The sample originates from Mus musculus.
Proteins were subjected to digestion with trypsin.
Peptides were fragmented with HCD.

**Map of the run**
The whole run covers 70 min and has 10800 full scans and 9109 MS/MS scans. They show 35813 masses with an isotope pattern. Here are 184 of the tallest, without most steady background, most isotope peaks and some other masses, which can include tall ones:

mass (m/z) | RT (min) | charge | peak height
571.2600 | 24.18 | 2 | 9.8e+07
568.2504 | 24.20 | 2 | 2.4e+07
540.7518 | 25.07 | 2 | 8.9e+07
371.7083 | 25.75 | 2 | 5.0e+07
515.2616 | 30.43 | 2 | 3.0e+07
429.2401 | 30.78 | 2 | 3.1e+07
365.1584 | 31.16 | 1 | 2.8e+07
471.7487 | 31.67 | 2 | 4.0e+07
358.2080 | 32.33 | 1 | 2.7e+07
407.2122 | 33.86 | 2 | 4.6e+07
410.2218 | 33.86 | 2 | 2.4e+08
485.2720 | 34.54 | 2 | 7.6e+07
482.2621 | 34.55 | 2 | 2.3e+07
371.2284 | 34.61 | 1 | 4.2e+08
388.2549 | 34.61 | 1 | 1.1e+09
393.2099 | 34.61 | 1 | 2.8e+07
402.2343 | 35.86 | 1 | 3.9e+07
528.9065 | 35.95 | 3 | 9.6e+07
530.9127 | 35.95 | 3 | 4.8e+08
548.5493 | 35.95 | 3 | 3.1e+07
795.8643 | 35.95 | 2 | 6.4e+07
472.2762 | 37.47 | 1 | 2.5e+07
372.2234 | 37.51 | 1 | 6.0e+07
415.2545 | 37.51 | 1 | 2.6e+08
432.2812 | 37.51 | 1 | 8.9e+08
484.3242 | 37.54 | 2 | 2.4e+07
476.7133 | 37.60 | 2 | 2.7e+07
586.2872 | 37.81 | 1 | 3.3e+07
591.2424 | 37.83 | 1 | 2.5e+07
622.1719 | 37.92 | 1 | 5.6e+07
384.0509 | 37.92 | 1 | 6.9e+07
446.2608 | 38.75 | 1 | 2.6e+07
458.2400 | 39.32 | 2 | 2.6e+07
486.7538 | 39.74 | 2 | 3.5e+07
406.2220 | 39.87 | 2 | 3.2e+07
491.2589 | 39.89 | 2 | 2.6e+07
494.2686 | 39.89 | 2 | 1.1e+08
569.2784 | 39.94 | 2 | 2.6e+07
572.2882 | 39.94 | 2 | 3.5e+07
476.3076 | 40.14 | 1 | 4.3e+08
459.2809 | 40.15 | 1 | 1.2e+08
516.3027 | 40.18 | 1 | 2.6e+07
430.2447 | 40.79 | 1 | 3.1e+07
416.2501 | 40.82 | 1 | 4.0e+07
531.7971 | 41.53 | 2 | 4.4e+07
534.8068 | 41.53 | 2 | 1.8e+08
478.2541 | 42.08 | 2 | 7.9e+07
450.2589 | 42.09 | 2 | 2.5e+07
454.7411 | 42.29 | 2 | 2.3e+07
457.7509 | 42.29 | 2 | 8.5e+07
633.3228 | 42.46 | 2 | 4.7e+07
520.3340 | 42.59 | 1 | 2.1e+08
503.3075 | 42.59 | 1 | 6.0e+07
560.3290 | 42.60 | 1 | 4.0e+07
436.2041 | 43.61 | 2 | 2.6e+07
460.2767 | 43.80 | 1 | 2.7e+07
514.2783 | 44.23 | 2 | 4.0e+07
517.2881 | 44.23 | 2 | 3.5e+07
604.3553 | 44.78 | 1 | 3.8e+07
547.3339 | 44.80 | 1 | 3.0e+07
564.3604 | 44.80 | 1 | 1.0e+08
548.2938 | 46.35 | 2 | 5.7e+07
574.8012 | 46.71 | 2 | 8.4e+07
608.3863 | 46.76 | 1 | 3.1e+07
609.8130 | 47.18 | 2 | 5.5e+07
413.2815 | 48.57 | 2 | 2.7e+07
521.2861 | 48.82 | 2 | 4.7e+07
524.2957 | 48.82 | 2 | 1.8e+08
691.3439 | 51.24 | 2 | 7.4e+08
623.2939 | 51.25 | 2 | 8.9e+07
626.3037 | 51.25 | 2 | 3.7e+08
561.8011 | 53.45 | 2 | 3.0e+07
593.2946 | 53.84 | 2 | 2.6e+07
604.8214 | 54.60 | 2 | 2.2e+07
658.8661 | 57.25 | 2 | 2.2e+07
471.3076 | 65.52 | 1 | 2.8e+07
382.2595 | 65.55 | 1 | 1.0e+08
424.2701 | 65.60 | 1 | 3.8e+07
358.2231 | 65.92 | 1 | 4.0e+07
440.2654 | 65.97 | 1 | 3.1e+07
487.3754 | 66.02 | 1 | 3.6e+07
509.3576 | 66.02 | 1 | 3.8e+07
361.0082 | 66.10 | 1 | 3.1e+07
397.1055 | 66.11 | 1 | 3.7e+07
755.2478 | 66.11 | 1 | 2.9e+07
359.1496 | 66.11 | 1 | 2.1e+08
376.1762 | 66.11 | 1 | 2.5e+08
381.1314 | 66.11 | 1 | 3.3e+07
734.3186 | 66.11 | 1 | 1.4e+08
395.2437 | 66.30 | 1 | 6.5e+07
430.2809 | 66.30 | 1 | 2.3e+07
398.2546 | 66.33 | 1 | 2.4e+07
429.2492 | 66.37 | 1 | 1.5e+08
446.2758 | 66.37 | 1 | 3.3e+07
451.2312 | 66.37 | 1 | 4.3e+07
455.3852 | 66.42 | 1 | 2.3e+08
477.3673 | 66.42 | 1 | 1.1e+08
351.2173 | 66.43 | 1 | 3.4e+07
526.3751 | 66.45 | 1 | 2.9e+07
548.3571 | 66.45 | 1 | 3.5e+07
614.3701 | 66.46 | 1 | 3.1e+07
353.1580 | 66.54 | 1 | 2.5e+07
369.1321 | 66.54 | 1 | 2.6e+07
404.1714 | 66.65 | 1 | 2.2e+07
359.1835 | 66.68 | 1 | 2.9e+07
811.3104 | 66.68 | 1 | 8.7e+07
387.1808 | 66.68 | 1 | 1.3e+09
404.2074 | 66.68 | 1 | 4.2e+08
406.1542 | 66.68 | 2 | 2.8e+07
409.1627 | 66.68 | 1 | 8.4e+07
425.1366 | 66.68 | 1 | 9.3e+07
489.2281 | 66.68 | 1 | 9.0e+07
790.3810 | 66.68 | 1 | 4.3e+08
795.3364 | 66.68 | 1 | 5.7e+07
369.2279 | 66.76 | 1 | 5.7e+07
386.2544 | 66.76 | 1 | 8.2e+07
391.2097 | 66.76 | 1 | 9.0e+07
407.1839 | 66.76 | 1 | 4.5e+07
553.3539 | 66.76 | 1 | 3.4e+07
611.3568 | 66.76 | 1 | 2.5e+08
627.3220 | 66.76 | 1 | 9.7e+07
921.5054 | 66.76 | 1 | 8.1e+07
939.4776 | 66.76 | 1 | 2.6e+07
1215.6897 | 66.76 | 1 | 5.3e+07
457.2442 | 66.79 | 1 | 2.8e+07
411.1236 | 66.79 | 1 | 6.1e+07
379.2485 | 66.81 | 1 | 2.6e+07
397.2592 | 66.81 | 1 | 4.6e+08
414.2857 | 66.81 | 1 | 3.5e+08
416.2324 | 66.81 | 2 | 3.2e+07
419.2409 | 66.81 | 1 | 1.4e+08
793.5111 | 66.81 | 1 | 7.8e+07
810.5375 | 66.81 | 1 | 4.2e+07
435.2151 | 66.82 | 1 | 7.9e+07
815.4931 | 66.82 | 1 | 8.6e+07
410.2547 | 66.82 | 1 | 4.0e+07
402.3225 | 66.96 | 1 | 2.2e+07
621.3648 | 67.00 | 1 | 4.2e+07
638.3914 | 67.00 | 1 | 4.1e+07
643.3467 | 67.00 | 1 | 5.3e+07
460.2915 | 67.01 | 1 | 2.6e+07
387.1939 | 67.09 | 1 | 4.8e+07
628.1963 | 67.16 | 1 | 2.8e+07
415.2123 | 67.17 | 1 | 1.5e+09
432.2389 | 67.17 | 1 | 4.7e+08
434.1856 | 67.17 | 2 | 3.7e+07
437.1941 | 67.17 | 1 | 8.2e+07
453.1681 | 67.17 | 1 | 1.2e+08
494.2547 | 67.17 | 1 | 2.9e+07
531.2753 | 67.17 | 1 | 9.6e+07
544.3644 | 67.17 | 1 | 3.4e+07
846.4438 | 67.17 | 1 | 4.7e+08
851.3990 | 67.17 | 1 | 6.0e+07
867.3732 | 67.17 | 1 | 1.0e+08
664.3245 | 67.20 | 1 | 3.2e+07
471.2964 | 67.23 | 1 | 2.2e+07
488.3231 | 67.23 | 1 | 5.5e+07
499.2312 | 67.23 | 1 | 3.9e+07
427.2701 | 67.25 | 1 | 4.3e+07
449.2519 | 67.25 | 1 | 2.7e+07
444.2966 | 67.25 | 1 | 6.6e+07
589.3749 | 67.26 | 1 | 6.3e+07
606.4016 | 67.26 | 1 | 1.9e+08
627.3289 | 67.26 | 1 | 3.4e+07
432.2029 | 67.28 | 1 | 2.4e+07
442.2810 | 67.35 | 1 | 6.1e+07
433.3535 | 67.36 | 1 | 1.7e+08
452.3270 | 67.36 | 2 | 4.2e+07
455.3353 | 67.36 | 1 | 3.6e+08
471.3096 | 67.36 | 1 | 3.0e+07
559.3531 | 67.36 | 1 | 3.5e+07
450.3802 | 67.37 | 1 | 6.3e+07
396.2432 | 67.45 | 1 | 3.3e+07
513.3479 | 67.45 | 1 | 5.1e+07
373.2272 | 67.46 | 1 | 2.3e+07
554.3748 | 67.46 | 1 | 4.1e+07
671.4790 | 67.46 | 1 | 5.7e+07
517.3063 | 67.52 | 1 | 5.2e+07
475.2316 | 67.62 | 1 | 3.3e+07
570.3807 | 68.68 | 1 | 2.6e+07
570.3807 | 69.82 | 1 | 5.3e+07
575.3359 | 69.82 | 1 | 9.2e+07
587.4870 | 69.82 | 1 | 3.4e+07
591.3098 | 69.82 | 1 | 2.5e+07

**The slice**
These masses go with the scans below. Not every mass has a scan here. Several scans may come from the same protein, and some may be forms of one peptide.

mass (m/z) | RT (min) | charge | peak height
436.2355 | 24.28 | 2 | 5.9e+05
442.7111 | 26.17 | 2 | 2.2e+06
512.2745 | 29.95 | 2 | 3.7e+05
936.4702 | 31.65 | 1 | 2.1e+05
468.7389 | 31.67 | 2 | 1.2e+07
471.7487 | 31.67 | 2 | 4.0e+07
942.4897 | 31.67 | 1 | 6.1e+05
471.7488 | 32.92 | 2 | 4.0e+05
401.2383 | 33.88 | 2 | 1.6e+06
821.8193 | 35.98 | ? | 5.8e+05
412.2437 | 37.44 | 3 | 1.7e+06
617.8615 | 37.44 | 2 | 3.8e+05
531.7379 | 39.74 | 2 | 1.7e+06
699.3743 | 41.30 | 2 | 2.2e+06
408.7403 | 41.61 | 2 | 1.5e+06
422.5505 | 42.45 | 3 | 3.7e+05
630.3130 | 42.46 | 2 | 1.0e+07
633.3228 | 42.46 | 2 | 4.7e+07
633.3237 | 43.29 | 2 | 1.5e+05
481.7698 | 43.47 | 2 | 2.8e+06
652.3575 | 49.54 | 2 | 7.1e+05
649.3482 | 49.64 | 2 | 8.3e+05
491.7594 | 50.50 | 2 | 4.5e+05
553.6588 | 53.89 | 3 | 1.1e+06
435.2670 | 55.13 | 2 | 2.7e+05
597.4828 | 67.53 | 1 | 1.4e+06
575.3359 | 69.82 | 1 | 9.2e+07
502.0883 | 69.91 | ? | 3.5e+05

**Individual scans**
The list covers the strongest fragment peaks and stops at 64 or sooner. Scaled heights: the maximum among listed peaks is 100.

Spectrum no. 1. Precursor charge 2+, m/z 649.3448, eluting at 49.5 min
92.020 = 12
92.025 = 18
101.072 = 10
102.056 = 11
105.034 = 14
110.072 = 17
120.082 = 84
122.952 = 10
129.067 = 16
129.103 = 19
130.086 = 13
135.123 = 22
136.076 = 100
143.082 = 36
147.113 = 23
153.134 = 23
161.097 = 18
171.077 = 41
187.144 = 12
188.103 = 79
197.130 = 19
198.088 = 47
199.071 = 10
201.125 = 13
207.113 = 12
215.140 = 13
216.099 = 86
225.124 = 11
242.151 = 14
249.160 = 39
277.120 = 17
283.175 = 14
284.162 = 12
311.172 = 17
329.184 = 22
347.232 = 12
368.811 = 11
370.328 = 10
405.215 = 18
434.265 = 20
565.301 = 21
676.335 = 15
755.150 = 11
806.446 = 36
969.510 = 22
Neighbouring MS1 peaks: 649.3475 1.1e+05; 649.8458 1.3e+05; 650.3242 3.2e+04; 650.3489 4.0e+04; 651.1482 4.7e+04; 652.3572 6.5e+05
Interpretation: NTLYLQMSSLK, probability 99%
Source protein: Ig heavy chain V region RF (P18524)
Fragment matches: 147.113 [y1]; 347.232 [y3]; 434.265 [y4]; 565.301 [y5]; 806.446 [y7]; 969.510 [y8]; 216.099 [b2]; 329.184 [b3]; 129.103 [y1-18]; 130.086 [y1-17]; 676.335 [y6-17]; 198.088 [b2-18]; 199.071 [b2-17]; 311.172 [b3-18]; 188.103 [a2]; 187.144 [internal TL-28]; 197.130 [internal TL-18]; 201.125 [internal SL]; 215.140 [internal TL]; 242.151 [internal LQ]; 405.215 [internal YLQ]; 101.072 [imm(Q)]; 136.076 [imm(Y)]

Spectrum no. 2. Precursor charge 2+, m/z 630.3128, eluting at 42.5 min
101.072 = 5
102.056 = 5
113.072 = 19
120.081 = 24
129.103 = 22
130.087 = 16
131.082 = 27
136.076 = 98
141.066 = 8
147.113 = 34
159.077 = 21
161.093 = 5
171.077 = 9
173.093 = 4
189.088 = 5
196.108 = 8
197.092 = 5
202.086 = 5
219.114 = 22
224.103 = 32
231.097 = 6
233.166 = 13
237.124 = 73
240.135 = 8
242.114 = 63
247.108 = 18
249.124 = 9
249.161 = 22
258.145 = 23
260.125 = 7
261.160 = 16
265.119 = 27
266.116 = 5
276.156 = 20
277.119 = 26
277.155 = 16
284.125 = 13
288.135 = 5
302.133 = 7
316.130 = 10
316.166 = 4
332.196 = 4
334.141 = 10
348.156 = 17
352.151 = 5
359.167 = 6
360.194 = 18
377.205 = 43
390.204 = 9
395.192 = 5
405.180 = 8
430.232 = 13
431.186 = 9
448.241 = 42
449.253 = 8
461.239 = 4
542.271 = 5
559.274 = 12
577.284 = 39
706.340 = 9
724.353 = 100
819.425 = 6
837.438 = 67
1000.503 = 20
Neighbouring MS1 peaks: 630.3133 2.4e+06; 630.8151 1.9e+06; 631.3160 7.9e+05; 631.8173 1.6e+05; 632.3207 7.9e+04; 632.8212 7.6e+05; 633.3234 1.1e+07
Interpretation: ASTYLFEATEK, probability 99%
Source protein: Calcium-activated chloride channel regulator 4A (Clca4a, Q6Q473)
Fragment matches: 147.113 [y1]; 276.156 [y2]; 377.205 [y3]; 448.241 [y4]; 577.284 [y5]; 724.353 [y6]; 837.438 [y7]; 1000.503 [y8]; 159.077 [b2]; 260.125 [b3]; 129.103 [y1-18]; 130.087 [y1-17]; 258.145 [y2-18]; 430.232 [y4-18]; 559.274 [y5-18]; 706.340 [y6-18]; 819.425 [y7-18]; 542.271 [y9-18(2+)]; 141.066 [b2-18]; 242.114 [b3-18]; 405.180 [b4-18]; 131.082 [a2]; 161.093 [internal ST-28]; 171.077 [internal ST-18]; 173.093 [internal AT]; 189.088 [internal ST]; 231.097 [internal TE]; 233.166 [internal LF-28]; 237.124 [internal TY-28]; 247.108 [internal TY-18]; 249.124 [internal FE-28]; 249.161 [internal YL-28]; 261.160 [internal LF]; 265.119 [internal TY]; 277.119 [internal FE]; 277.155 [internal YL]; 284.125 [internal EAT-18]; 302.133 [internal EAT]; 334.141 [internal STY-18]; 348.156 [internal FEA]; 352.151 [internal STY]; 390.204 [internal LFE]; 461.239 [internal LFEA]; 102.056 [imm(E)]; 120.081 [imm(F)]; 136.076 [imm(Y)]

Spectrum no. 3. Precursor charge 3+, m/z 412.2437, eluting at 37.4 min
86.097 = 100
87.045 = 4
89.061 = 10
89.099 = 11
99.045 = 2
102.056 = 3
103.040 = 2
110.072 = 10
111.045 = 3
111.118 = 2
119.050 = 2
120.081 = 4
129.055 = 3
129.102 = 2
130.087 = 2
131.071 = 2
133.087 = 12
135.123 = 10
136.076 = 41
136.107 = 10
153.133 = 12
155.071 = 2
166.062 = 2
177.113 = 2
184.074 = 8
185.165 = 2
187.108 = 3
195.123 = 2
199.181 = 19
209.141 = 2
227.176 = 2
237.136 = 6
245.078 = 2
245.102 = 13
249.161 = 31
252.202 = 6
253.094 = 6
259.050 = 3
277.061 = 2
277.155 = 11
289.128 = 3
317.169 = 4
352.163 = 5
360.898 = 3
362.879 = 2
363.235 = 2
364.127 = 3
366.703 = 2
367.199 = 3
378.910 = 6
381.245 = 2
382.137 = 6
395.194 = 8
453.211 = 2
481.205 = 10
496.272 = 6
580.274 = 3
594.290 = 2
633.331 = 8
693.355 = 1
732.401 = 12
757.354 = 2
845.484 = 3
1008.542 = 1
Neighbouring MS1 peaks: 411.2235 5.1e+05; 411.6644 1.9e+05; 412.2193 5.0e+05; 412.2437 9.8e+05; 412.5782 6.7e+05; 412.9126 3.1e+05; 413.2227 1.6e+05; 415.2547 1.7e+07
Interpretation: IIYIVHDEVK(+6.02), probability 99%
Source protein: Proteasome subunit alpha type-3 (Psma3, O70435)
Fragment matches: 153.133 [y1]; 252.202 [y2]; 381.245 [y3]; 496.272 [y4]; 633.331 [y5]; 317.169 [y5(2+)]; 732.401 [y6]; 366.703 [y6(2+)]; 845.484 [y7]; 1008.542 [y8]; 227.176 [b2]; 135.123 [y1-18]; 136.107 [y1-17]; 363.235 [y3-18]; 199.181 [a2]; 209.141 [internal VH-28]; 237.136 [internal VH]; 245.078 [internal DE]; 249.161 [internal IY-28]; 253.094 [internal HD]; 277.155 [internal IY]; 352.163 [internal VHD]; 364.127 [internal HDE-18]; 382.137 [internal HDE]; 481.205 [internal VHDE]; 86.097 [imm(L/I)]; 102.056 [imm(E)]; 110.072 [imm(H)]; 136.076 [imm(Y)]

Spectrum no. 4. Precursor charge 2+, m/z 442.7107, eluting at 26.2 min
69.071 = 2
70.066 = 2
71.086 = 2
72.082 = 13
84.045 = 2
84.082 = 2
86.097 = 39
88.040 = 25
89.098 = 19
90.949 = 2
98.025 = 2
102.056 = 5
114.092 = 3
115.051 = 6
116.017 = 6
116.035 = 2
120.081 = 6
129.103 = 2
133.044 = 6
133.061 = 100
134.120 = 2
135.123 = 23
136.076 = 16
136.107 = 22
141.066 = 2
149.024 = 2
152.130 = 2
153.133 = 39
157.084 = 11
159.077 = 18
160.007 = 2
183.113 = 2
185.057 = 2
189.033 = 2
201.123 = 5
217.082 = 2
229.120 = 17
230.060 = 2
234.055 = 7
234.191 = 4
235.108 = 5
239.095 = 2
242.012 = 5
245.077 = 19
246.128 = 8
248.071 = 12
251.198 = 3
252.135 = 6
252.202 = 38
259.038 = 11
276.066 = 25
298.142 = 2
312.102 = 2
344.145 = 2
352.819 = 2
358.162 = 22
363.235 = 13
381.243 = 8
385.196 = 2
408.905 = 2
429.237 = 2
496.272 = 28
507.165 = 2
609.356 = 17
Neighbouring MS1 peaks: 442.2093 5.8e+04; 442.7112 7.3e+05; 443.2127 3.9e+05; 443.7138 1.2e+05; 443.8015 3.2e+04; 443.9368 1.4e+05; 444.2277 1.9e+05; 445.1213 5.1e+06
Interpretation: DC(+57.02)IDEVK(+6.02), probability 99%
Source protein: Calcium-activated chloride channel regulator 4A (Clca4a, Q6Q473)
Fragment matches: 153.133 [y1]; 252.202 [y2]; 381.243 [y3]; 496.272 [y4]; 609.356 [y5]; 385.196 [y6(2+)]; 276.066 [b2]; 135.123 [y1-18]; 136.107 [y1-17]; 234.191 [y2-18]; 363.235 [y3-18]; 88.040 [a1]; 248.071 [a2]; 201.123 [internal ID-28]; 217.082 [internal DE-28]; 229.120 [internal ID]; 245.077 [internal DE]; 344.145 [internal DEV]; 358.162 [internal IDE]; 72.082 [imm(V)]; 84.045 [imm(E-18)]; 86.097 [imm(L/I)]; 102.056 [imm(E)]; 133.044 [imm(C(cam))]

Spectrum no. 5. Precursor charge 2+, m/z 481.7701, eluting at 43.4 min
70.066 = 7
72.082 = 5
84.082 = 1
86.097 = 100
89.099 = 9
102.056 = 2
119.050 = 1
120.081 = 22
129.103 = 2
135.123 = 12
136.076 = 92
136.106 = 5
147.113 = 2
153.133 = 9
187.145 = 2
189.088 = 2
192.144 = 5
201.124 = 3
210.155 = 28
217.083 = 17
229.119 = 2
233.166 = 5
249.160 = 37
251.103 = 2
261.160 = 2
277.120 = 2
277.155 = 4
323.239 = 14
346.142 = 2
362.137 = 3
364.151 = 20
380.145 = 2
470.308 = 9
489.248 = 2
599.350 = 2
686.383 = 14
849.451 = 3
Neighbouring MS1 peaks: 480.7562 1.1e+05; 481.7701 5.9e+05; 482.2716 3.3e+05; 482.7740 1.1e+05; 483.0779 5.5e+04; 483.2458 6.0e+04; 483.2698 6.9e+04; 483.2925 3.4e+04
Interpretation: LYSEFLGK(+6.02), probability 99%
Source protein: Glutathione S-transferase Mu 1 (Gstm1, P10649) (or a close relative)
Fragment matches: 153.133 [y1]; 210.155 [y2]; 323.239 [y3]; 470.308 [y4]; 599.350 [y5]; 686.383 [y6]; 849.451 [y7]; 277.155 [b2]; 135.123 [y1-18]; 136.106 [y1-17]; 192.144 [y2-18]; 249.160 [a2]; 189.088 [internal SE-28]; 217.083 [internal SE]; 233.166 [internal FL-28]; 251.103 [internal YS]; 261.160 [internal FL]; 277.120 [internal EF]; 346.142 [internal SEF-18]; 362.137 [internal YSE-18]; 364.151 [internal SEF]; 380.145 [internal YSE]; 86.097 [imm(L/I)]; 102.056 [imm(E)]; 120.081 [imm(F)]; 136.076 [imm(Y)]

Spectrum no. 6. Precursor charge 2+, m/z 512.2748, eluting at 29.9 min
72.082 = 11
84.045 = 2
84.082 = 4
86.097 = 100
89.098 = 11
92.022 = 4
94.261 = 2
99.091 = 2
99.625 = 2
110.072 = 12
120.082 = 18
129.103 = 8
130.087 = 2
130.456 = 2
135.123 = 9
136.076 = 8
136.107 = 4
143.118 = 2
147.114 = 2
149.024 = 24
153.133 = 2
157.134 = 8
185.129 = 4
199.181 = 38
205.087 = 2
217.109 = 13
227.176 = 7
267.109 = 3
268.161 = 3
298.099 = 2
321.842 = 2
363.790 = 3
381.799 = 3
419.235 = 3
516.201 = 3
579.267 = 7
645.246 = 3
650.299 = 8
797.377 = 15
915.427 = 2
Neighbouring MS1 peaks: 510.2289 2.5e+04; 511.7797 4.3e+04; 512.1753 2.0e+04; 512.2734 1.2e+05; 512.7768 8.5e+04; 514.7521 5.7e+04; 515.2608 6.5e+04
Interpretation: LIFAC(+57.02)HEK(+6.02), probability 99%
Source protein: Protein S100-A9 (S100a9, P31725)
Fragment matches: 153.133 [y1]; 419.235 [y3]; 579.267 [y4]; 650.299 [y5]; 797.377 [y6]; 227.176 [b2]; 135.123 [y1-18]; 136.107 [y1-17]; 199.181 [a2]; 267.109 [internal HE]; 298.099 [internal C(+57.02)H]; 516.201 [internal FAC(+57.02)H]; 84.045 [imm(E-18)]; 86.097 [imm(L/I)]; 110.072 [imm(H)]; 120.082 [imm(F)]

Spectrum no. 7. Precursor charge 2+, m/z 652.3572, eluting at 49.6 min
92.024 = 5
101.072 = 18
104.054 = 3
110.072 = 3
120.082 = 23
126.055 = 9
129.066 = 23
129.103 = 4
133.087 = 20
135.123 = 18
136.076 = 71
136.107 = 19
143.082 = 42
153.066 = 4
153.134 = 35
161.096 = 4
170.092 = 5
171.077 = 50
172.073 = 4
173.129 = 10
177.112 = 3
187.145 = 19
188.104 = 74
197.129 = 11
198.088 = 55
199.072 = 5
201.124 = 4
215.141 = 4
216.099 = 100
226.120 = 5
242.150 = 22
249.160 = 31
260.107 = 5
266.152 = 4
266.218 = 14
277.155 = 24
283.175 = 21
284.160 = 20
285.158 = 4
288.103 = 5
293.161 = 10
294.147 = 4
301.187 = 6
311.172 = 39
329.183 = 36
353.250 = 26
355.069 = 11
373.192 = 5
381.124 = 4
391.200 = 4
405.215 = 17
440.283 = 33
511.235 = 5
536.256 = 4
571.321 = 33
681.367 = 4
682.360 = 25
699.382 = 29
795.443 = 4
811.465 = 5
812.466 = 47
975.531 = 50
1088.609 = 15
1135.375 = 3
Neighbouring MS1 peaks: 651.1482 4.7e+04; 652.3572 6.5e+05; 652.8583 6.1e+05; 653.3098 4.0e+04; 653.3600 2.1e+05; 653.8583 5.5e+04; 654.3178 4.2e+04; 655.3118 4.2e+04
Compared with scan 1, the neutral mass is about 6.02 Da heavier. Recurring here: that scan's b2 and b3. Shifted by that mass: that scan's y1 to 153.134, y3 to 353.250, y4 to 440.283, y5 to 571.321, y7 to 812.466.
Interpretation: NTLYLQMSSLK(+6.02), probability 99%
Source protein: Ig heavy chain V region RF (P18524)
Fragment matches: 153.134 [y1]; 266.218 [y2]; 353.250 [y3]; 440.283 [y4]; 571.321 [y5]; 699.382 [y6]; 812.466 [y7]; 975.531 [y8]; 1088.609 [y9]; 216.099 [b2]; 329.183 [b3]; 135.123 [y1-18]; 136.107 [y1-17]; 681.367 [y6-18]; 682.360 [y6-17]; 795.443 [y7-17]; 198.088 [b2-18]; 199.072 [b2-17]; 311.172 [b3-18]; 188.104 [a2]; 301.187 [a3]; 173.129 [internal SL-28]; 187.145 [internal TL-28]; 197.129 [internal TL-18]; 201.124 [internal SL]; 215.141 [internal TL]; 242.150 [internal LQ]; 249.160 [internal LY-28]; 260.107 [internal QM]; 277.155 [internal LY]; 373.192 [internal LQM]; 405.215 [internal YLQ]; 536.256 [internal YLQM]; 101.072 [imm(Q)]; 104.054 [imm(M)]; 136.076 [imm(Y)]

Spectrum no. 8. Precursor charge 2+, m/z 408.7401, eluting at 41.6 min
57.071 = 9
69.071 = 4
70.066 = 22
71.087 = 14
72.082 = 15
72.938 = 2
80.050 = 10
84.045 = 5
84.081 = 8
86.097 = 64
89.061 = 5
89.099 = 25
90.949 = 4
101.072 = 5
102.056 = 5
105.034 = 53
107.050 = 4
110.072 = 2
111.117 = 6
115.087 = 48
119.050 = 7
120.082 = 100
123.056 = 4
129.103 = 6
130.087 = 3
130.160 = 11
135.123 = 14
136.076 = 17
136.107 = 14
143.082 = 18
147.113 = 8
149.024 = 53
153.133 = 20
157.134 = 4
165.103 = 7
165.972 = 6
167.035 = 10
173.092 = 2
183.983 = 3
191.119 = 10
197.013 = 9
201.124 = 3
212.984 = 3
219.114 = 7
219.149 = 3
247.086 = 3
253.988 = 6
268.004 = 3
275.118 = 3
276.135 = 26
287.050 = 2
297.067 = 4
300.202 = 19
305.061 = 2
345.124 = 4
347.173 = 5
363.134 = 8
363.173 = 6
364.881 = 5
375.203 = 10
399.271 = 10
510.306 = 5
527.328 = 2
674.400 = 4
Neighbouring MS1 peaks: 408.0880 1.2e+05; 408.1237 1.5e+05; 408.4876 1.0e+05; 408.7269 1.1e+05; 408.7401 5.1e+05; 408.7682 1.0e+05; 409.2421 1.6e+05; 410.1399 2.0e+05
Interpretation: AAFQVFK(+6.02), probability 85%
Source protein: Calcium-activated chloride channel regulator 4A (Clca4a, Q6Q473)
Fragment matches: 153.133 [y1]; 300.202 [y2]; 399.271 [y3]; 527.328 [y4]; 674.400 [y5]; 143.082 [b2]; 135.123 [y1-18]; 136.107 [y1-17]; 510.306 [y4-17]; 115.087 [a2]; 347.173 [internal AFQ]; 375.203 [internal FQV]; 72.082 [imm(V)]; 84.045 [imm(Q-17)]; 101.072 [imm(Q)]; 120.082 [imm(F)]

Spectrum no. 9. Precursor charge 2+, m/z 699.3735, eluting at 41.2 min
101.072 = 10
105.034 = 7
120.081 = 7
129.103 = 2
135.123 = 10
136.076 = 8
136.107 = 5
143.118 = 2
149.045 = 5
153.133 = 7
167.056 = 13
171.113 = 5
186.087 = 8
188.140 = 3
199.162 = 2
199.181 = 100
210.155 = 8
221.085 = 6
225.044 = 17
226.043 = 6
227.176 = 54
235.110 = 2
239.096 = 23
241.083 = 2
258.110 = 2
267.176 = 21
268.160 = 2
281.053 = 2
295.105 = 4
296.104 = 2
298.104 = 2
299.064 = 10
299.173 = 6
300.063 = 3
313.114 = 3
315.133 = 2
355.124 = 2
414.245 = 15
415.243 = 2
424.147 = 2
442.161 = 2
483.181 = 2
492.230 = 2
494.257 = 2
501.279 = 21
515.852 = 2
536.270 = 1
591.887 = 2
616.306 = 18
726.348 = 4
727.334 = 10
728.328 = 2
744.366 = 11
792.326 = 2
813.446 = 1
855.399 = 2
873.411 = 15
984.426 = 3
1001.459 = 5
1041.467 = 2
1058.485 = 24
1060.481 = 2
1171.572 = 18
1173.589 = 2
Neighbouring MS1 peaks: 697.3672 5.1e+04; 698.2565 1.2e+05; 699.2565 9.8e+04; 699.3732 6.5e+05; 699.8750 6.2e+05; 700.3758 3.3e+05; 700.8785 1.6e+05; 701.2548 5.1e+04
Interpretation: IILGQEQDSFGGK(+6.02), probability 99%
Source protein: Pentraxin family member (Mptx2, D3YYJ7)
Fragment matches: 153.133 [y1]; 210.155 [y2]; 267.176 [y3]; 414.245 [y4]; 501.279 [y5]; 616.306 [y6]; 744.366 [y7]; 873.411 [y8]; 1001.459 [y9]; 1058.485 [y10]; 1171.572 [y11]; 227.176 [b2]; 135.123 [y1-18]; 136.107 [y1-17]; 726.348 [y7-18]; 727.334 [y7-17]; 855.399 [y8-18]; 492.230 [y9-18(2+)]; 1041.467 [y10-17]; 199.181 [a2]; 143.118 [internal LG-28]; 171.113 [internal LG]; 186.087 [internal GQ]; 235.110 [internal SF]; 258.110 [internal QE]; 299.173 [internal LGQ]; 315.133 [internal GQE]; 101.072 [imm(Q)]; 120.081 [imm(F)]

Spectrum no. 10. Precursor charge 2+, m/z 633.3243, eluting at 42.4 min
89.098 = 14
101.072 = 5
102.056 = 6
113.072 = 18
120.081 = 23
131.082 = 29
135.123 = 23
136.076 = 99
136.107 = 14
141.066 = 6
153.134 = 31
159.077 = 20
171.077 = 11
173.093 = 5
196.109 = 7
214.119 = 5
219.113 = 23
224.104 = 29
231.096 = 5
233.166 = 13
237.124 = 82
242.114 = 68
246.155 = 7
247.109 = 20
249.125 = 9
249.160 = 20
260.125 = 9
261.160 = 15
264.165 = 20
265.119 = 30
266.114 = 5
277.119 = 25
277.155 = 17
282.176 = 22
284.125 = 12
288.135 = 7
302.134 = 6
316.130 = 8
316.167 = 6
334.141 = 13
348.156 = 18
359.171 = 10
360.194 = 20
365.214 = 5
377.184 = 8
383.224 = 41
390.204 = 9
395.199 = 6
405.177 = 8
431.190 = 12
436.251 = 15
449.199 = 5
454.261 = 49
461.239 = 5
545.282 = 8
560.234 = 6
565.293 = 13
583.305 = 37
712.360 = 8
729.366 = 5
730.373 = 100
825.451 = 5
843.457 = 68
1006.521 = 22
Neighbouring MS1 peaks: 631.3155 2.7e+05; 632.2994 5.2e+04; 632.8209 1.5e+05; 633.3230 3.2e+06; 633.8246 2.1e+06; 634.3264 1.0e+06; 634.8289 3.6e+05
Compared with scan 2, the neutral mass is about 6.02 Da heavier. Recurring here: that scan's b2 and b3. Shifted by that mass: that scan's y1 to 153.134, y2 to 282.176, y3 to 383.224, y4 to 454.261, y5 to 583.305.
Interpretation: ASTYLFEATEK(+6.02), probability 99%
Source protein: Calcium-activated chloride channel regulator 4A (Clca4a, Q6Q473)
Fragment matches: 153.134 [y1]; 282.176 [y2]; 383.224 [y3]; 454.261 [y4]; 583.305 [y5]; 730.373 [y6]; 843.457 [y7]; 1006.521 [y8]; 159.077 [b2]; 260.125 [b3]; 135.123 [y1-18]; 136.107 [y1-17]; 264.165 [y2-18]; 365.214 [y3-18]; 436.251 [y4-18]; 565.293 [y5-18]; 712.360 [y6-18]; 825.451 [y7-18]; 545.282 [y9-18(2+)]; 141.066 [b2-18]; 242.114 [b3-18]; 405.177 [b4-18]; 131.082 [a2]; 173.093 [internal AT]; 231.096 [internal TE]; 233.166 [internal LF-28]; 237.124 [internal TY-28]; 247.109 [internal TY-18]; 249.125 [internal FE-28]; 249.160 [internal YL-28]; 261.160 [internal LF]; 265.119 [internal TY]; 277.119 [internal FE]; 277.155 [internal YL]; 284.125 [internal EAT-18]; 302.134 [internal EAT]; 348.156 [internal FEA]; 390.204 [internal LFE]; 461.239 [internal LFEA]; 102.056 [imm(E)]; 120.081 [imm(F)]; 136.076 [imm(Y)]

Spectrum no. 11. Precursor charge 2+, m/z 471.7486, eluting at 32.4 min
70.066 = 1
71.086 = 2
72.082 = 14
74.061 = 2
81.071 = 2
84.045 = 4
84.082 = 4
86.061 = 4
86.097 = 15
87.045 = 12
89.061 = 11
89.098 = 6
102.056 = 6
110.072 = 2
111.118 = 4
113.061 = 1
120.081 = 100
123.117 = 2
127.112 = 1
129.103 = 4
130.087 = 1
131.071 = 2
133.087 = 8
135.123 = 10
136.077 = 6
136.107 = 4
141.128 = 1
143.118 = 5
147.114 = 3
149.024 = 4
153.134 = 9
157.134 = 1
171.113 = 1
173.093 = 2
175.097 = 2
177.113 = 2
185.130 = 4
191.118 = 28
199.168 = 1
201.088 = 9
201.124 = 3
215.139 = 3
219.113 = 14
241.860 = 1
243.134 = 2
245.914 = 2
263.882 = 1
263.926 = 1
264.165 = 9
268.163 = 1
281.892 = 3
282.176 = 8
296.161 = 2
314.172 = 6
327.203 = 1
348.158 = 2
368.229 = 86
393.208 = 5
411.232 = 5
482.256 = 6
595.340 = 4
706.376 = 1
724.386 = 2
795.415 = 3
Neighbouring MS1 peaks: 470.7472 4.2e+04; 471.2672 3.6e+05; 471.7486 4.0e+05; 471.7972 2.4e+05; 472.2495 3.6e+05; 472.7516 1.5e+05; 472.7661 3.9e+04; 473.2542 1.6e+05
Interpretation: FAELAEEK(+6.02), probability 99%
Source protein: Odorant-binding protein 1a (Obp1a, Q9D3H2)
Fragment matches: 153.134 [y1]; 282.176 [y2]; 482.256 [y4]; 595.340 [y5]; 724.386 [y6]; 795.415 [y7]; 219.113 [b2]; 348.158 [b3]; 135.123 [y1-18]; 136.107 [y1-17]; 264.165 [y2-18]; 393.208 [y3-18]; 706.376 [y6-18]; 191.118 [a2]; 157.134 [internal LA-28]; 173.093 [internal AE-28]; 185.130 [internal LA]; 201.088 [internal AE]; 215.139 [internal EL-28]; 243.134 [internal EL]; 296.161 [internal AEL-18]; 314.172 [internal AEL]; 84.045 [imm(E-18)]; 86.097 [imm(L/I)]; 102.056 [imm(E)]; 120.081 [imm(F)]

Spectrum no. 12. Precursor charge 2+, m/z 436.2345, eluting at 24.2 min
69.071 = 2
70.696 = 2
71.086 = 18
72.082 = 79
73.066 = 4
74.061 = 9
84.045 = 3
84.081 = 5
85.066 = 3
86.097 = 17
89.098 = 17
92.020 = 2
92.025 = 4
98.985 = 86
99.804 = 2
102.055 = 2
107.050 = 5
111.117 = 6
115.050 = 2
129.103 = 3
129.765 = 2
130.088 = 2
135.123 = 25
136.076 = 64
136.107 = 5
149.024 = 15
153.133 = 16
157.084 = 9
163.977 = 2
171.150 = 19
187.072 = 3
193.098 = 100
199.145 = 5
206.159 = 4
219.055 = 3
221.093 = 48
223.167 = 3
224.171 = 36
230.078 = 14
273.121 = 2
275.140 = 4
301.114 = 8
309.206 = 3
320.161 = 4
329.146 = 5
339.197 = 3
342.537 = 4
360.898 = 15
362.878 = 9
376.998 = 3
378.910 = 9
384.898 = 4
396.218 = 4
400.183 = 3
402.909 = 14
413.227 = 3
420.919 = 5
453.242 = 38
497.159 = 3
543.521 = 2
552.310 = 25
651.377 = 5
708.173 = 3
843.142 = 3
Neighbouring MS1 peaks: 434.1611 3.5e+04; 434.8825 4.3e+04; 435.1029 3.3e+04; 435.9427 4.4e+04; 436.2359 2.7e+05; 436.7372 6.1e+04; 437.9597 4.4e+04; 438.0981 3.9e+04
Interpretation: GYVVGGDAK(+6.02), probability 99%
Source protein: Pentraxin family member (Mptx2, D3YYJ7)
Fragment matches: 153.133 [y1]; 224.171 [y2]; 339.197 [y3]; 396.218 [y4]; 453.242 [y5]; 552.310 [y6]; 651.377 [y7]; 221.093 [b2]; 320.161 [b3]; 135.123 [y1-18]; 136.107 [y1-17]; 206.159 [y2-18]; 193.098 [a2]; 115.050 [internal GG]; 171.150 [internal VV-28]; 187.072 [internal DA]; 199.145 [internal VV]; 230.078 [internal GGD]; 301.114 [internal GGDA]; 329.146 [internal VGGD]; 72.082 [imm(V)]; 136.076 [imm(Y)]

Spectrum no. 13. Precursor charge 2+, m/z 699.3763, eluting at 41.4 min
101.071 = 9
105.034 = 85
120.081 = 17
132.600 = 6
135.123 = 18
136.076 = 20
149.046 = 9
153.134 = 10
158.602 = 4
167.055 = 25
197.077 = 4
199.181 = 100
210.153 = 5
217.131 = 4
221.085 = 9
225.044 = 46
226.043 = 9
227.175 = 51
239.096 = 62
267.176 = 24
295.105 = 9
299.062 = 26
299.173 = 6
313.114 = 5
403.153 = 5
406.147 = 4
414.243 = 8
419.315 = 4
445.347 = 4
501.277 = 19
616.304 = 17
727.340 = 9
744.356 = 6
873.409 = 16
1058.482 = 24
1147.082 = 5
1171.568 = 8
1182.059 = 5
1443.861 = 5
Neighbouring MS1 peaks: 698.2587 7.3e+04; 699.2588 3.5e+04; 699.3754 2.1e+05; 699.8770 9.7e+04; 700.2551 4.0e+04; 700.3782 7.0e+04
Same precursor as scan 9 and at about the same time. Shared peaks include scan 9's y3, y4, y5, y6, y7, y8, y10 and y11.
Interpretation: IILGQEQDSFGGK(+6.02), probability 99%
Source protein: Pentraxin family member (Mptx2, D3YYJ7)
Fragment matches: 153.134 [y1]; 210.153 [y2]; 267.176 [y3]; 414.243 [y4]; 501.277 [y5]; 616.304 [y6]; 744.356 [y7]; 873.409 [y8]; 1058.482 [y10]; 1171.568 [y11]; 227.175 [b2]; 135.123 [y1-18]; 727.340 [y7-17]; 199.181 [a2]; 299.173 [internal LGQ]; 101.071 [imm(Q)]; 120.081 [imm(F)]

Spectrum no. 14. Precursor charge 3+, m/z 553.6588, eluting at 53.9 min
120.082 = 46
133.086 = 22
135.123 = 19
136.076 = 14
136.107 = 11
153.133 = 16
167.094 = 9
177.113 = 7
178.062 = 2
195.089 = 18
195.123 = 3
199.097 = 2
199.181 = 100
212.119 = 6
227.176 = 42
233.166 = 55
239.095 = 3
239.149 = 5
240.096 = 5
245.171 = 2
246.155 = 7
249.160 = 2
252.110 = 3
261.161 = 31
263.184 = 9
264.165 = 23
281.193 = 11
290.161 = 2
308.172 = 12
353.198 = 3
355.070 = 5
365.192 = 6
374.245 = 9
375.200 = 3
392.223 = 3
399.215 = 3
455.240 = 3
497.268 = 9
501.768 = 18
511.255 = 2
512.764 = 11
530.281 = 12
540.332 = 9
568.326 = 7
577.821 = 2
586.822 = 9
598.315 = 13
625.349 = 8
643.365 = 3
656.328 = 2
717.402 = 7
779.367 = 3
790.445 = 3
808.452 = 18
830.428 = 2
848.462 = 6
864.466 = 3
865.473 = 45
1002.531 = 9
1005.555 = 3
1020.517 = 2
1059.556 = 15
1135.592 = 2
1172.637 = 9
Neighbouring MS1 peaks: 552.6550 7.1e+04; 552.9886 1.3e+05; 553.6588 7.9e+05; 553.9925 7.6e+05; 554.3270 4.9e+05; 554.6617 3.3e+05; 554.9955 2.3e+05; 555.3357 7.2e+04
Interpretation: LLFILGHGPLTSEQK(+6.02), probability 99%
Source protein: Odorant-binding protein 1a (Obp1a, Q9D3H2)
Fragment matches: 153.133 [y1]; 281.193 [y2]; 497.268 [y4]; 598.315 [y5]; 808.452 [y7]; 865.473 [y8]; 1002.531 [y9]; 501.768 [y9(2+)]; 1059.556 [y10]; 530.281 [y10(2+)]; 1172.637 [y11]; 586.822 [y11(2+)]; 643.365 [y12(2+)]; 227.176 [b2]; 374.245 [b3]; 135.123 [y1-18]; 136.107 [y1-17]; 263.184 [y2-18]; 264.165 [y2-17]; 392.223 [y3-18]; 790.445 [y7-18]; 577.821 [y11-18(2+)]; 199.181 [a2]; 167.094 [internal GH-28]; 195.089 [internal GH]; 233.166 [internal LF-28]; 252.110 [internal GHG]; 261.161 [internal LF]; 308.172 [internal LGH]; 365.192 [internal LGHG]; 656.328 [internal PLTSEQ]; 120.082 [imm(F)]

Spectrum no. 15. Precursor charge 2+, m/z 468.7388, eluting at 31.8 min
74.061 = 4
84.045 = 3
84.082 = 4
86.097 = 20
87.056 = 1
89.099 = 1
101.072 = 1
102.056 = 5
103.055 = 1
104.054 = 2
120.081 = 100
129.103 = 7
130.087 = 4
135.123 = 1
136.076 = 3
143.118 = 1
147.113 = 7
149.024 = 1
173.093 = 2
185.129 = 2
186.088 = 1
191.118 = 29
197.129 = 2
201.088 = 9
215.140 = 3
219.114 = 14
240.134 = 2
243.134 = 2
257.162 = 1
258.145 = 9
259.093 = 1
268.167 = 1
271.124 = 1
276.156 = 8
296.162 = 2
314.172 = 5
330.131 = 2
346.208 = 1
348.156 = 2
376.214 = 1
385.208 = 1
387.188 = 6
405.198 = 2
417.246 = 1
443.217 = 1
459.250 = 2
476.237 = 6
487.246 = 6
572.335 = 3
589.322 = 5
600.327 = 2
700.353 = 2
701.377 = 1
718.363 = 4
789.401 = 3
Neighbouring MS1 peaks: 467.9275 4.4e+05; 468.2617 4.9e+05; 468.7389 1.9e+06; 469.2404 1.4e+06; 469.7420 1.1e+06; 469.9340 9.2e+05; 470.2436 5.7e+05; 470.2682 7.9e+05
Against scan 11, this peptide measures about 6.02 Da lighter. Recurring here: that scan's b2 and b3. Moved by the same mass: that scan's y1 to 147.113, y2 to 276.156, y4 to 476.237, y5 to 589.322, y6 to 718.363.
Interpretation: FAELAEEK, probability 99%
Source protein: Odorant-binding protein 1a (Obp1a, Q9D3H2)
Fragment matches: 147.113 [y1]; 276.156 [y2]; 405.198 [y3]; 476.237 [y4]; 589.322 [y5]; 718.363 [y6]; 789.401 [y7]; 219.114 [b2]; 348.156 [b3]; 129.103 [y1-18]; 130.087 [y1-17]; 258.145 [y2-18]; 387.188 [y3-18]; 700.353 [y6-18]; 191.118 [a2]; 173.093 [internal AE-28]; 185.129 [internal LA]; 201.088 [internal AE]; 215.140 [internal EL-28]; 243.134 [internal EL]; 259.093 [internal EE]; 296.162 [internal AEL-18]; 314.172 [internal AEL]; 330.131 [internal AEE]; 385.208 [internal AELA]; 443.217 [internal ELAE]; 84.045 [imm(E-18)]; 84.082 [imm(K-17)]; 86.097 [imm(L/I)]; 102.056 [imm(E)]; 120.081 [imm(F)]

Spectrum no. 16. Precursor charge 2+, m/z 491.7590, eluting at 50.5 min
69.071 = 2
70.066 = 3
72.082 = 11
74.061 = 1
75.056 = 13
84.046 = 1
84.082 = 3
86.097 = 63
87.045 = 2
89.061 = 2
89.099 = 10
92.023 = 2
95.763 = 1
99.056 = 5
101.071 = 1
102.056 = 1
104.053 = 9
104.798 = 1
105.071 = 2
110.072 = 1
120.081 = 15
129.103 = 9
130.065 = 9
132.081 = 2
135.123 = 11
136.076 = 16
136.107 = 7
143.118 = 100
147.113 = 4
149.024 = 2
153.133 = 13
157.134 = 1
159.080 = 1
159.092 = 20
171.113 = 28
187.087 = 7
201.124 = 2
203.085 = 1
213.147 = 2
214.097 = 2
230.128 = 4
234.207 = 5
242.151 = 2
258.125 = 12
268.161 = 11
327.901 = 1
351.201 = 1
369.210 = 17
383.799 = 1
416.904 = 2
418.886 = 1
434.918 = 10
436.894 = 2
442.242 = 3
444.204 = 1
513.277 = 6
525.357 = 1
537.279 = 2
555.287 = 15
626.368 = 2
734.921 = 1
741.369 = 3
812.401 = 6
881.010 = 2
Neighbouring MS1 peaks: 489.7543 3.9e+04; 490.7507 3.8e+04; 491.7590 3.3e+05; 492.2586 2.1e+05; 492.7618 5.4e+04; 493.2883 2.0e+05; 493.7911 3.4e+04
Interpretation: GIAWWTDK(+6.02), probability 99%
Source protein: Cell cycle control protein 50A (Tmem30a, Q8VEK0)
Fragment matches: 153.133 [y1]; 268.161 [y2]; 369.210 [y3]; 555.287 [y4]; 741.369 [y5]; 812.401 [y6]; 171.113 [b2]; 242.151 [b3]; 135.123 [y1-18]; 136.107 [y1-17]; 351.201 [y3-18]; 537.279 [y4-18]; 143.118 [a2]; 230.128 [internal AW-28]; 258.125 [internal AW]; 444.204 [internal AWW]; 74.061 [imm(T)]; 86.097 [imm(L/I)]; 159.092 [imm(W)]

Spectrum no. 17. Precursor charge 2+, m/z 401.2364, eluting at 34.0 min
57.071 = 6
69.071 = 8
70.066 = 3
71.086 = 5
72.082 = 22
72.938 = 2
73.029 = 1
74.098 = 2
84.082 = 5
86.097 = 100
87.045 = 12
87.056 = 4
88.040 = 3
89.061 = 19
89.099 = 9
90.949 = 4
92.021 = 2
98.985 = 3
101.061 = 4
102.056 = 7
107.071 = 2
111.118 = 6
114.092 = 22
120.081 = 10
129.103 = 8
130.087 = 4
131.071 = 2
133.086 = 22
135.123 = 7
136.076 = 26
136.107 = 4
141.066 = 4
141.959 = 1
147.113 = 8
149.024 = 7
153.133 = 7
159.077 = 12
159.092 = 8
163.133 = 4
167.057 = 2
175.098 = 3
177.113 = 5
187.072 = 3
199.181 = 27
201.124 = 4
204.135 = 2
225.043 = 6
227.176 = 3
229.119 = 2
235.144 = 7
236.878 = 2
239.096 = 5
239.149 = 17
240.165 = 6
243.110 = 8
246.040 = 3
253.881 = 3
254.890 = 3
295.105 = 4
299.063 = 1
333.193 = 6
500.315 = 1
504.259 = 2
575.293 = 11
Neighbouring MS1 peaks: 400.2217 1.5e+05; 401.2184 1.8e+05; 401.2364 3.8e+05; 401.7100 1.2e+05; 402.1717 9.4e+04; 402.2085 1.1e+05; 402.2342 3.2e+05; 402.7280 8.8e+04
Interpretation: unidentified

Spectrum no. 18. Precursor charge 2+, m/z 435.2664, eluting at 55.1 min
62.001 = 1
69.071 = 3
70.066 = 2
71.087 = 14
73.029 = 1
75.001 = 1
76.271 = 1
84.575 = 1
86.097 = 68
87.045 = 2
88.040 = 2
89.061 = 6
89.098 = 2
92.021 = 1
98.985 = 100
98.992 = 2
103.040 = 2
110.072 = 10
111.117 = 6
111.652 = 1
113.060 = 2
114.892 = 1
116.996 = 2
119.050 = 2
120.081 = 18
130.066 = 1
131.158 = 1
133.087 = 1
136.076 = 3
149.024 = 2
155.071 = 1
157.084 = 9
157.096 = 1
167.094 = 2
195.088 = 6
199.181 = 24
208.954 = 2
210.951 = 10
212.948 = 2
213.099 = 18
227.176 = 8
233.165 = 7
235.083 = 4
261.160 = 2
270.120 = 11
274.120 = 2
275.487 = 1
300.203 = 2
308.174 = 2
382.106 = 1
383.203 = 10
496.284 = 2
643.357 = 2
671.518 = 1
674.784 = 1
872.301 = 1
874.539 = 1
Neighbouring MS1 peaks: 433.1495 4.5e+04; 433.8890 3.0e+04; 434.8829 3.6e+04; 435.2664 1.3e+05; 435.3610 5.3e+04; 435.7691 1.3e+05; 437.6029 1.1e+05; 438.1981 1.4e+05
Compared with scan 14, the neutral mass is about 789.44 Da lighter. The peaks in common include that scan's b2. Shifted by that mass: scan 14's y9 to 213.099 (y2 here), y10 to 270.120 (y3 here), y11 to 383.203 (y4 here).
Interpretation: LLFILGHG, probability 99%
Source protein: Odorant-binding protein 1a (Obp1a, Q9D3H2)
Fragment matches: 213.099 [y2]; 270.120 [y3]; 383.203 [y4]; 496.284 [y5]; 643.357 [y6]; 227.176 [b2]; 195.088 [y2-18]; 199.181 [a2]; 233.165 [internal LF-28]; 261.160 [internal LF]; 308.174 [internal LGH]; 86.097 [imm(L/I)]; 110.072 [imm(H)]; 120.081 [imm(F)]

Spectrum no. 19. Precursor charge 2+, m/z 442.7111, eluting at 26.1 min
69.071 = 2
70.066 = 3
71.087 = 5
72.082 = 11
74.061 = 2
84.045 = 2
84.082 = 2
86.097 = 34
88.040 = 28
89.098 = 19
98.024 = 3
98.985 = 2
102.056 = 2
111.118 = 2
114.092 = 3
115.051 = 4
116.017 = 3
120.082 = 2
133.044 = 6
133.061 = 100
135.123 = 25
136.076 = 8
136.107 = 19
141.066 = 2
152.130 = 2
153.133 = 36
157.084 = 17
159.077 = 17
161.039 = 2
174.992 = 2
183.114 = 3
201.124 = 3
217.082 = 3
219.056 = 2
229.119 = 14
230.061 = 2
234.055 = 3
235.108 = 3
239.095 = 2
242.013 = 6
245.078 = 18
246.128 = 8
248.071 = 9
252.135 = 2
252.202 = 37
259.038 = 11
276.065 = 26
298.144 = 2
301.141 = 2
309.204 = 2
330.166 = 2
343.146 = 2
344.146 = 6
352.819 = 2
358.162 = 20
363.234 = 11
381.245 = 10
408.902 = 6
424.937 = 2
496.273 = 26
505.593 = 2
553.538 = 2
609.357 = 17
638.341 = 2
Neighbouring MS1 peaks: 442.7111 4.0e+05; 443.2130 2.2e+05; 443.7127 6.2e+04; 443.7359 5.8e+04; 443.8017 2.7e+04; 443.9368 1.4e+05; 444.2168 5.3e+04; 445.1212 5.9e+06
Same precursor as scan 4 and at about the same time. The peaks in common include that scan's b2, y1, y2, y3, y4 and y5.
Interpretation: DC(+57.02)IDEVK(+6.02), probability 99%
Source protein: Calcium-activated chloride channel regulator 4A (Clca4a, Q6Q473)
Fragment matches: 153.133 [y1]; 252.202 [y2]; 381.245 [y3]; 496.273 [y4]; 609.357 [y5]; 276.065 [b2]; 135.123 [y1-18]; 136.107 [y1-17]; 363.234 [y3-18]; 88.040 [a1]; 248.071 [a2]; 201.124 [internal ID-28]; 217.082 [internal DE-28]; 229.119 [internal ID]; 245.078 [internal DE]; 344.146 [internal DEV]; 358.162 [internal IDE]; 72.082 [imm(V)]; 84.045 [imm(E-18)]; 86.097 [imm(L/I)]; 102.056 [imm(E)]; 133.044 [imm(C(cam))]

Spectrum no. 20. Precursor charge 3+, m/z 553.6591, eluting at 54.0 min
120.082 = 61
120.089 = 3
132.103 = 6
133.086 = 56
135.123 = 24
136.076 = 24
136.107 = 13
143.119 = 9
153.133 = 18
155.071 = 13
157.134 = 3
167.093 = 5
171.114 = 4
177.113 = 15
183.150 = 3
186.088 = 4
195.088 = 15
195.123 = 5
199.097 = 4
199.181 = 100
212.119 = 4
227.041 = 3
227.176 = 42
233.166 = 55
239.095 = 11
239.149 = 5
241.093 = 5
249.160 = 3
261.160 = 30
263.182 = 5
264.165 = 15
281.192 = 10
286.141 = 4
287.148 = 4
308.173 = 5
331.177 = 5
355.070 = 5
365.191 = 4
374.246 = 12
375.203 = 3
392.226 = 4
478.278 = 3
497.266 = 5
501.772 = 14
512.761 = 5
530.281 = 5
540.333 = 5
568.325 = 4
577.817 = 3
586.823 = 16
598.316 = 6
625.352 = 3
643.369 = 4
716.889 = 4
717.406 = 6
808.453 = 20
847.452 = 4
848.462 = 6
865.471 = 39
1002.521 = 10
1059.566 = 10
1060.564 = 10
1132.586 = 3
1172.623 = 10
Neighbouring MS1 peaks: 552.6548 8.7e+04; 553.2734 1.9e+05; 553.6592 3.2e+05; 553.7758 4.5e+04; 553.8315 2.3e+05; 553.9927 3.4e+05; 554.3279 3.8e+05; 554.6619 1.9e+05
Same precursor as scan 14 and at about the same time. Recurring here: that scan's y8, y9, y9(2+), y10, y10(2+), y11, y11(2+) and y12(2+).
Interpretation: LLFILGHGPLTSEQK(+6.02), probability 99%
Source protein: Odorant-binding protein 1a (Obp1a, Q9D3H2)
Fragment matches: 153.133 [y1]; 281.192 [y2]; 497.266 [y4]; 598.316 [y5]; 808.453 [y7]; 865.471 [y8]; 1002.521 [y9]; 501.772 [y9(2+)]; 1059.566 [y10]; 530.281 [y10(2+)]; 1172.623 [y11]; 586.823 [y11(2+)]; 643.369 [y12(2+)]; 716.889 [y13(2+)]; 227.176 [b2]; 374.246 [b3]; 135.123 [y1-18]; 136.107 [y1-17]; 263.182 [y2-18]; 264.165 [y2-17]; 392.226 [y3-18]; 847.452 [y8-18]; 577.817 [y11-18(2+)]; 199.181 [a2]; 143.119 [internal LG-28]; 167.093 [internal GH-28]; 171.114 [internal LG]; 195.088 [internal GH]; 233.166 [internal LF-28]; 261.160 [internal LF]; 308.173 [internal LGH]; 365.191 [internal LGHG]; 120.082 [imm(F)]; 1060.564 [y10 M+1]

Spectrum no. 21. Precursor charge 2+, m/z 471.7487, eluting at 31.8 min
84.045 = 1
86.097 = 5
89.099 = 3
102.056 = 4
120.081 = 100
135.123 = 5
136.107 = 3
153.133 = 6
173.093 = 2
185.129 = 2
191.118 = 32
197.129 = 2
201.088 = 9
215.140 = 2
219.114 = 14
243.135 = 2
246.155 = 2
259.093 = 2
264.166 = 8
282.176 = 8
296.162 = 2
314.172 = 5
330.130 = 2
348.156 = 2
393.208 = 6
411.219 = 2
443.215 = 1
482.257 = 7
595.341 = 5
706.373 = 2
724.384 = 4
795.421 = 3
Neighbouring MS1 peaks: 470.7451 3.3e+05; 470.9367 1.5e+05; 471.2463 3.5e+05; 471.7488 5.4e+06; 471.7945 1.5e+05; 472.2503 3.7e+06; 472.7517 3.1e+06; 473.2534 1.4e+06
The same precursor as scan 11. The peaks in common include that scan's b2, b3, y1, y2, y4, y5, y6 and y7.
Interpretation: FAELAEEK(+6.02), probability 99%
Source protein: Odorant-binding protein 1a (Obp1a, Q9D3H2)
Fragment matches: 153.133 [y1]; 282.176 [y2]; 411.219 [y3]; 482.257 [y4]; 595.341 [y5]; 724.384 [y6]; 795.421 [y7]; 219.114 [b2]; 348.156 [b3]; 135.123 [y1-18]; 136.107 [y1-17]; 264.166 [y2-18]; 393.208 [y3-18]; 706.373 [y6-18]; 191.118 [a2]; 173.093 [internal AE-28]; 185.129 [internal LA]; 201.088 [internal AE]; 215.140 [internal EL-28]; 243.135 [internal EL]; 259.093 [internal EE]; 296.162 [internal AEL-18]; 314.172 [internal AEL]; 330.130 [internal AEE]; 443.215 [internal ELAE]; 84.045 [imm(E-18)]; 86.097 [imm(L/I)]; 102.056 [imm(E)]; 120.081 [imm(F)]

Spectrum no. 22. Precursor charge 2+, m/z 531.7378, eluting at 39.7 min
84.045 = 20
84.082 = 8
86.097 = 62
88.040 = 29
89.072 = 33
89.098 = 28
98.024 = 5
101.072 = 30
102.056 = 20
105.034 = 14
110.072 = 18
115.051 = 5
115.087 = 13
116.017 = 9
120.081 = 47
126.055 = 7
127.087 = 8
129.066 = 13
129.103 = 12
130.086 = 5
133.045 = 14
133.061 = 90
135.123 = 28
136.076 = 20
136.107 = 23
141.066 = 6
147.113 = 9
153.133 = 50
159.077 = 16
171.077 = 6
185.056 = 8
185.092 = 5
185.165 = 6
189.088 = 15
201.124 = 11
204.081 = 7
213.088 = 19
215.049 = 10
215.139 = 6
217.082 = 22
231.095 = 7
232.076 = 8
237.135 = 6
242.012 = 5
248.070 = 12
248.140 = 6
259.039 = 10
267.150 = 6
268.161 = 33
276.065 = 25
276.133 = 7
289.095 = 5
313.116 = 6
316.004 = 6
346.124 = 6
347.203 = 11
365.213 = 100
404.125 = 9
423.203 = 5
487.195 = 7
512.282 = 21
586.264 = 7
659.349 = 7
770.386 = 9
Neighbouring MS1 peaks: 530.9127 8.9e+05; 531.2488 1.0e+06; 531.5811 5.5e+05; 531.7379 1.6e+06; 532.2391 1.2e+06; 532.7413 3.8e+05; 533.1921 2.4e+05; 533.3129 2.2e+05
Interpretation: DC(+57.02)QFFPDK(+6.02), probability 99%
Source protein: Calcium-activated chloride channel regulator 4A (Clca4a, Q6Q473)
Fragment matches: 153.133 [y1]; 268.161 [y2]; 365.213 [y3]; 512.282 [y4]; 659.349 [y5]; 276.065 [b2]; 404.125 [b3]; 135.123 [y1-18]; 136.107 [y1-17]; 347.203 [y3-18]; 770.386 [y6-17]; 88.040 [a1]; 248.070 [a2]; 423.203 [internal QFF]; 84.045 [imm(Q-17)]; 101.072 [imm(Q)]; 120.081 [imm(F)]; 133.045 [imm(C(cam))]

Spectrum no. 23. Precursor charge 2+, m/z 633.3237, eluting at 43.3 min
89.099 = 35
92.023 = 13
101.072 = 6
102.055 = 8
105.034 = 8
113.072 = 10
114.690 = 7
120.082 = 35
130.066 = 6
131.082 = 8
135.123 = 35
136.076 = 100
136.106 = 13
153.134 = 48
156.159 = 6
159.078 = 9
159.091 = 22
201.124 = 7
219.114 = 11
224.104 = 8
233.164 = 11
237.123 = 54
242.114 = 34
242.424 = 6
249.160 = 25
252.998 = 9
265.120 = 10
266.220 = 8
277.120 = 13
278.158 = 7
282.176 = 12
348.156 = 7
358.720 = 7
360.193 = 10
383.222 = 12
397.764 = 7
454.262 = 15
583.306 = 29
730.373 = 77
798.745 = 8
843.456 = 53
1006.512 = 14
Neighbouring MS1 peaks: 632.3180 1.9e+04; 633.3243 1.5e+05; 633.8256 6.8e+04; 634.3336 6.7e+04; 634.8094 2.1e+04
The same precursor as scan 10. Recurring here: that scan's y1, y2, y3, y4, y5, y6, y7 and y8.
Interpretation: ASTYLFEATEK(+6.02), probability 99%
Source protein: Calcium-activated chloride channel regulator 4A (Clca4a, Q6Q473)
Fragment matches: 153.134 [y1]; 282.176 [y2]; 383.222 [y3]; 454.262 [y4]; 583.306 [y5]; 730.373 [y6]; 843.456 [y7]; 1006.512 [y8]; 159.078 [b2]; 135.123 [y1-18]; 136.106 [y1-17]; 242.114 [b3-18]; 131.082 [a2]; 237.123 [internal TY-28]; 265.120 [internal TY]; 277.120 [internal FE]; 348.156 [internal FEA]; 102.055 [imm(E)]; 120.082 [imm(F)]; 136.076 [imm(Y)]

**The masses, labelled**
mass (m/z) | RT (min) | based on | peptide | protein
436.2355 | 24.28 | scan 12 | GYVVGGDAK(+6.02) | Mptx2
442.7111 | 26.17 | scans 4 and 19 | DC(+57.02)IDEVK(+6.02) | Clca4a
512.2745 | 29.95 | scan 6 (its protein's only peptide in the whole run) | LIFAC(+57.02)HEK(+6.02) | S100a9 (rests on one peptide)
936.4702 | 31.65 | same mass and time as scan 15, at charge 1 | FAELAEEK | Obp1a
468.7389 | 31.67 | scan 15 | FAELAEEK | Obp1a
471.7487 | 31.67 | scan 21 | FAELAEEK(+6.02) | Obp1a
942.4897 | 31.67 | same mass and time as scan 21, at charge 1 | FAELAEEK(+6.02) | Obp1a
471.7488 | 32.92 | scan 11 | FAELAEEK(+6.02) | Obp1a
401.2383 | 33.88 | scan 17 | not assigned | -
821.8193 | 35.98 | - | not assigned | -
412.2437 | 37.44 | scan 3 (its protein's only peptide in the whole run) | IIYIVHDEVK(+6.02) | Psma3 (rests on one peptide)
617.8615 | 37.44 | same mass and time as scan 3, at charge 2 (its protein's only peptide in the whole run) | IIYIVHDEVK(+6.02) | Psma3 (rests on one peptide)
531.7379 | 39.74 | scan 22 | DC(+57.02)QFFPDK(+6.02) | Clca4a
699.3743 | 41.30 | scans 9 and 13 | IILGQEQDSFGGK(+6.02) | Mptx2
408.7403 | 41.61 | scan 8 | AAFQVFK(+6.02) | Clca4a
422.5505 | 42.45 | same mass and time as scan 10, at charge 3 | ASTYLFEATEK(+6.02) | Clca4a
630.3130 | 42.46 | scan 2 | ASTYLFEATEK | Clca4a
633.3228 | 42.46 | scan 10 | ASTYLFEATEK(+6.02) | Clca4a
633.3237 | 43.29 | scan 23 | ASTYLFEATEK(+6.02) | Clca4a
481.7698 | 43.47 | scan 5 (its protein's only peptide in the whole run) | LYSEFLGK(+6.02) | Gstm1 (or a close relative) (rests on one peptide)
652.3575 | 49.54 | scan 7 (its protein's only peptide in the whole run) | NTLYLQMSSLK(+6.02) | Ig heavy chain V region RF (P18524) (rests on one peptide)
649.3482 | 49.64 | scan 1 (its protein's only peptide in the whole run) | NTLYLQMSSLK | Ig heavy chain V region RF (P18524) (rests on one peptide)
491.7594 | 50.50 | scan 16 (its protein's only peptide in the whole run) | GIAWWTDK(+6.02) | Tmem30a (rests on one peptide)
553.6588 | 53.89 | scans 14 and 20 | LLFILGHGPLTSEQK(+6.02) | Obp1a
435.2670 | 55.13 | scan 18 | LLFILGHG | Obp1a
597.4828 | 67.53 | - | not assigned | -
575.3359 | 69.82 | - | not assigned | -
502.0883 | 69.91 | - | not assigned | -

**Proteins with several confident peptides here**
- Scans 2, 4, 8, 10, 19, 22 and 23: 4 peptides of Calcium-activated chloride channel regulator 4A (Clca4a, Q6Q473). These scans cover residues 60-70, 223-230, 392-398 and 422-428 of its 924 residues.
- Scans 9, 12 and 13: 2 peptides of Pentraxin family member (Mptx2, D3YYJ7). These scans cover residues 141-162 of its 219 residues.
- Scans 11, 14, 15, 18, 20 and 21: 3 peptides of Odorant-binding protein 1a (Obp1a, Q9D3H2). These scans cover residues 121-135 and 138-145 of its 163 residues.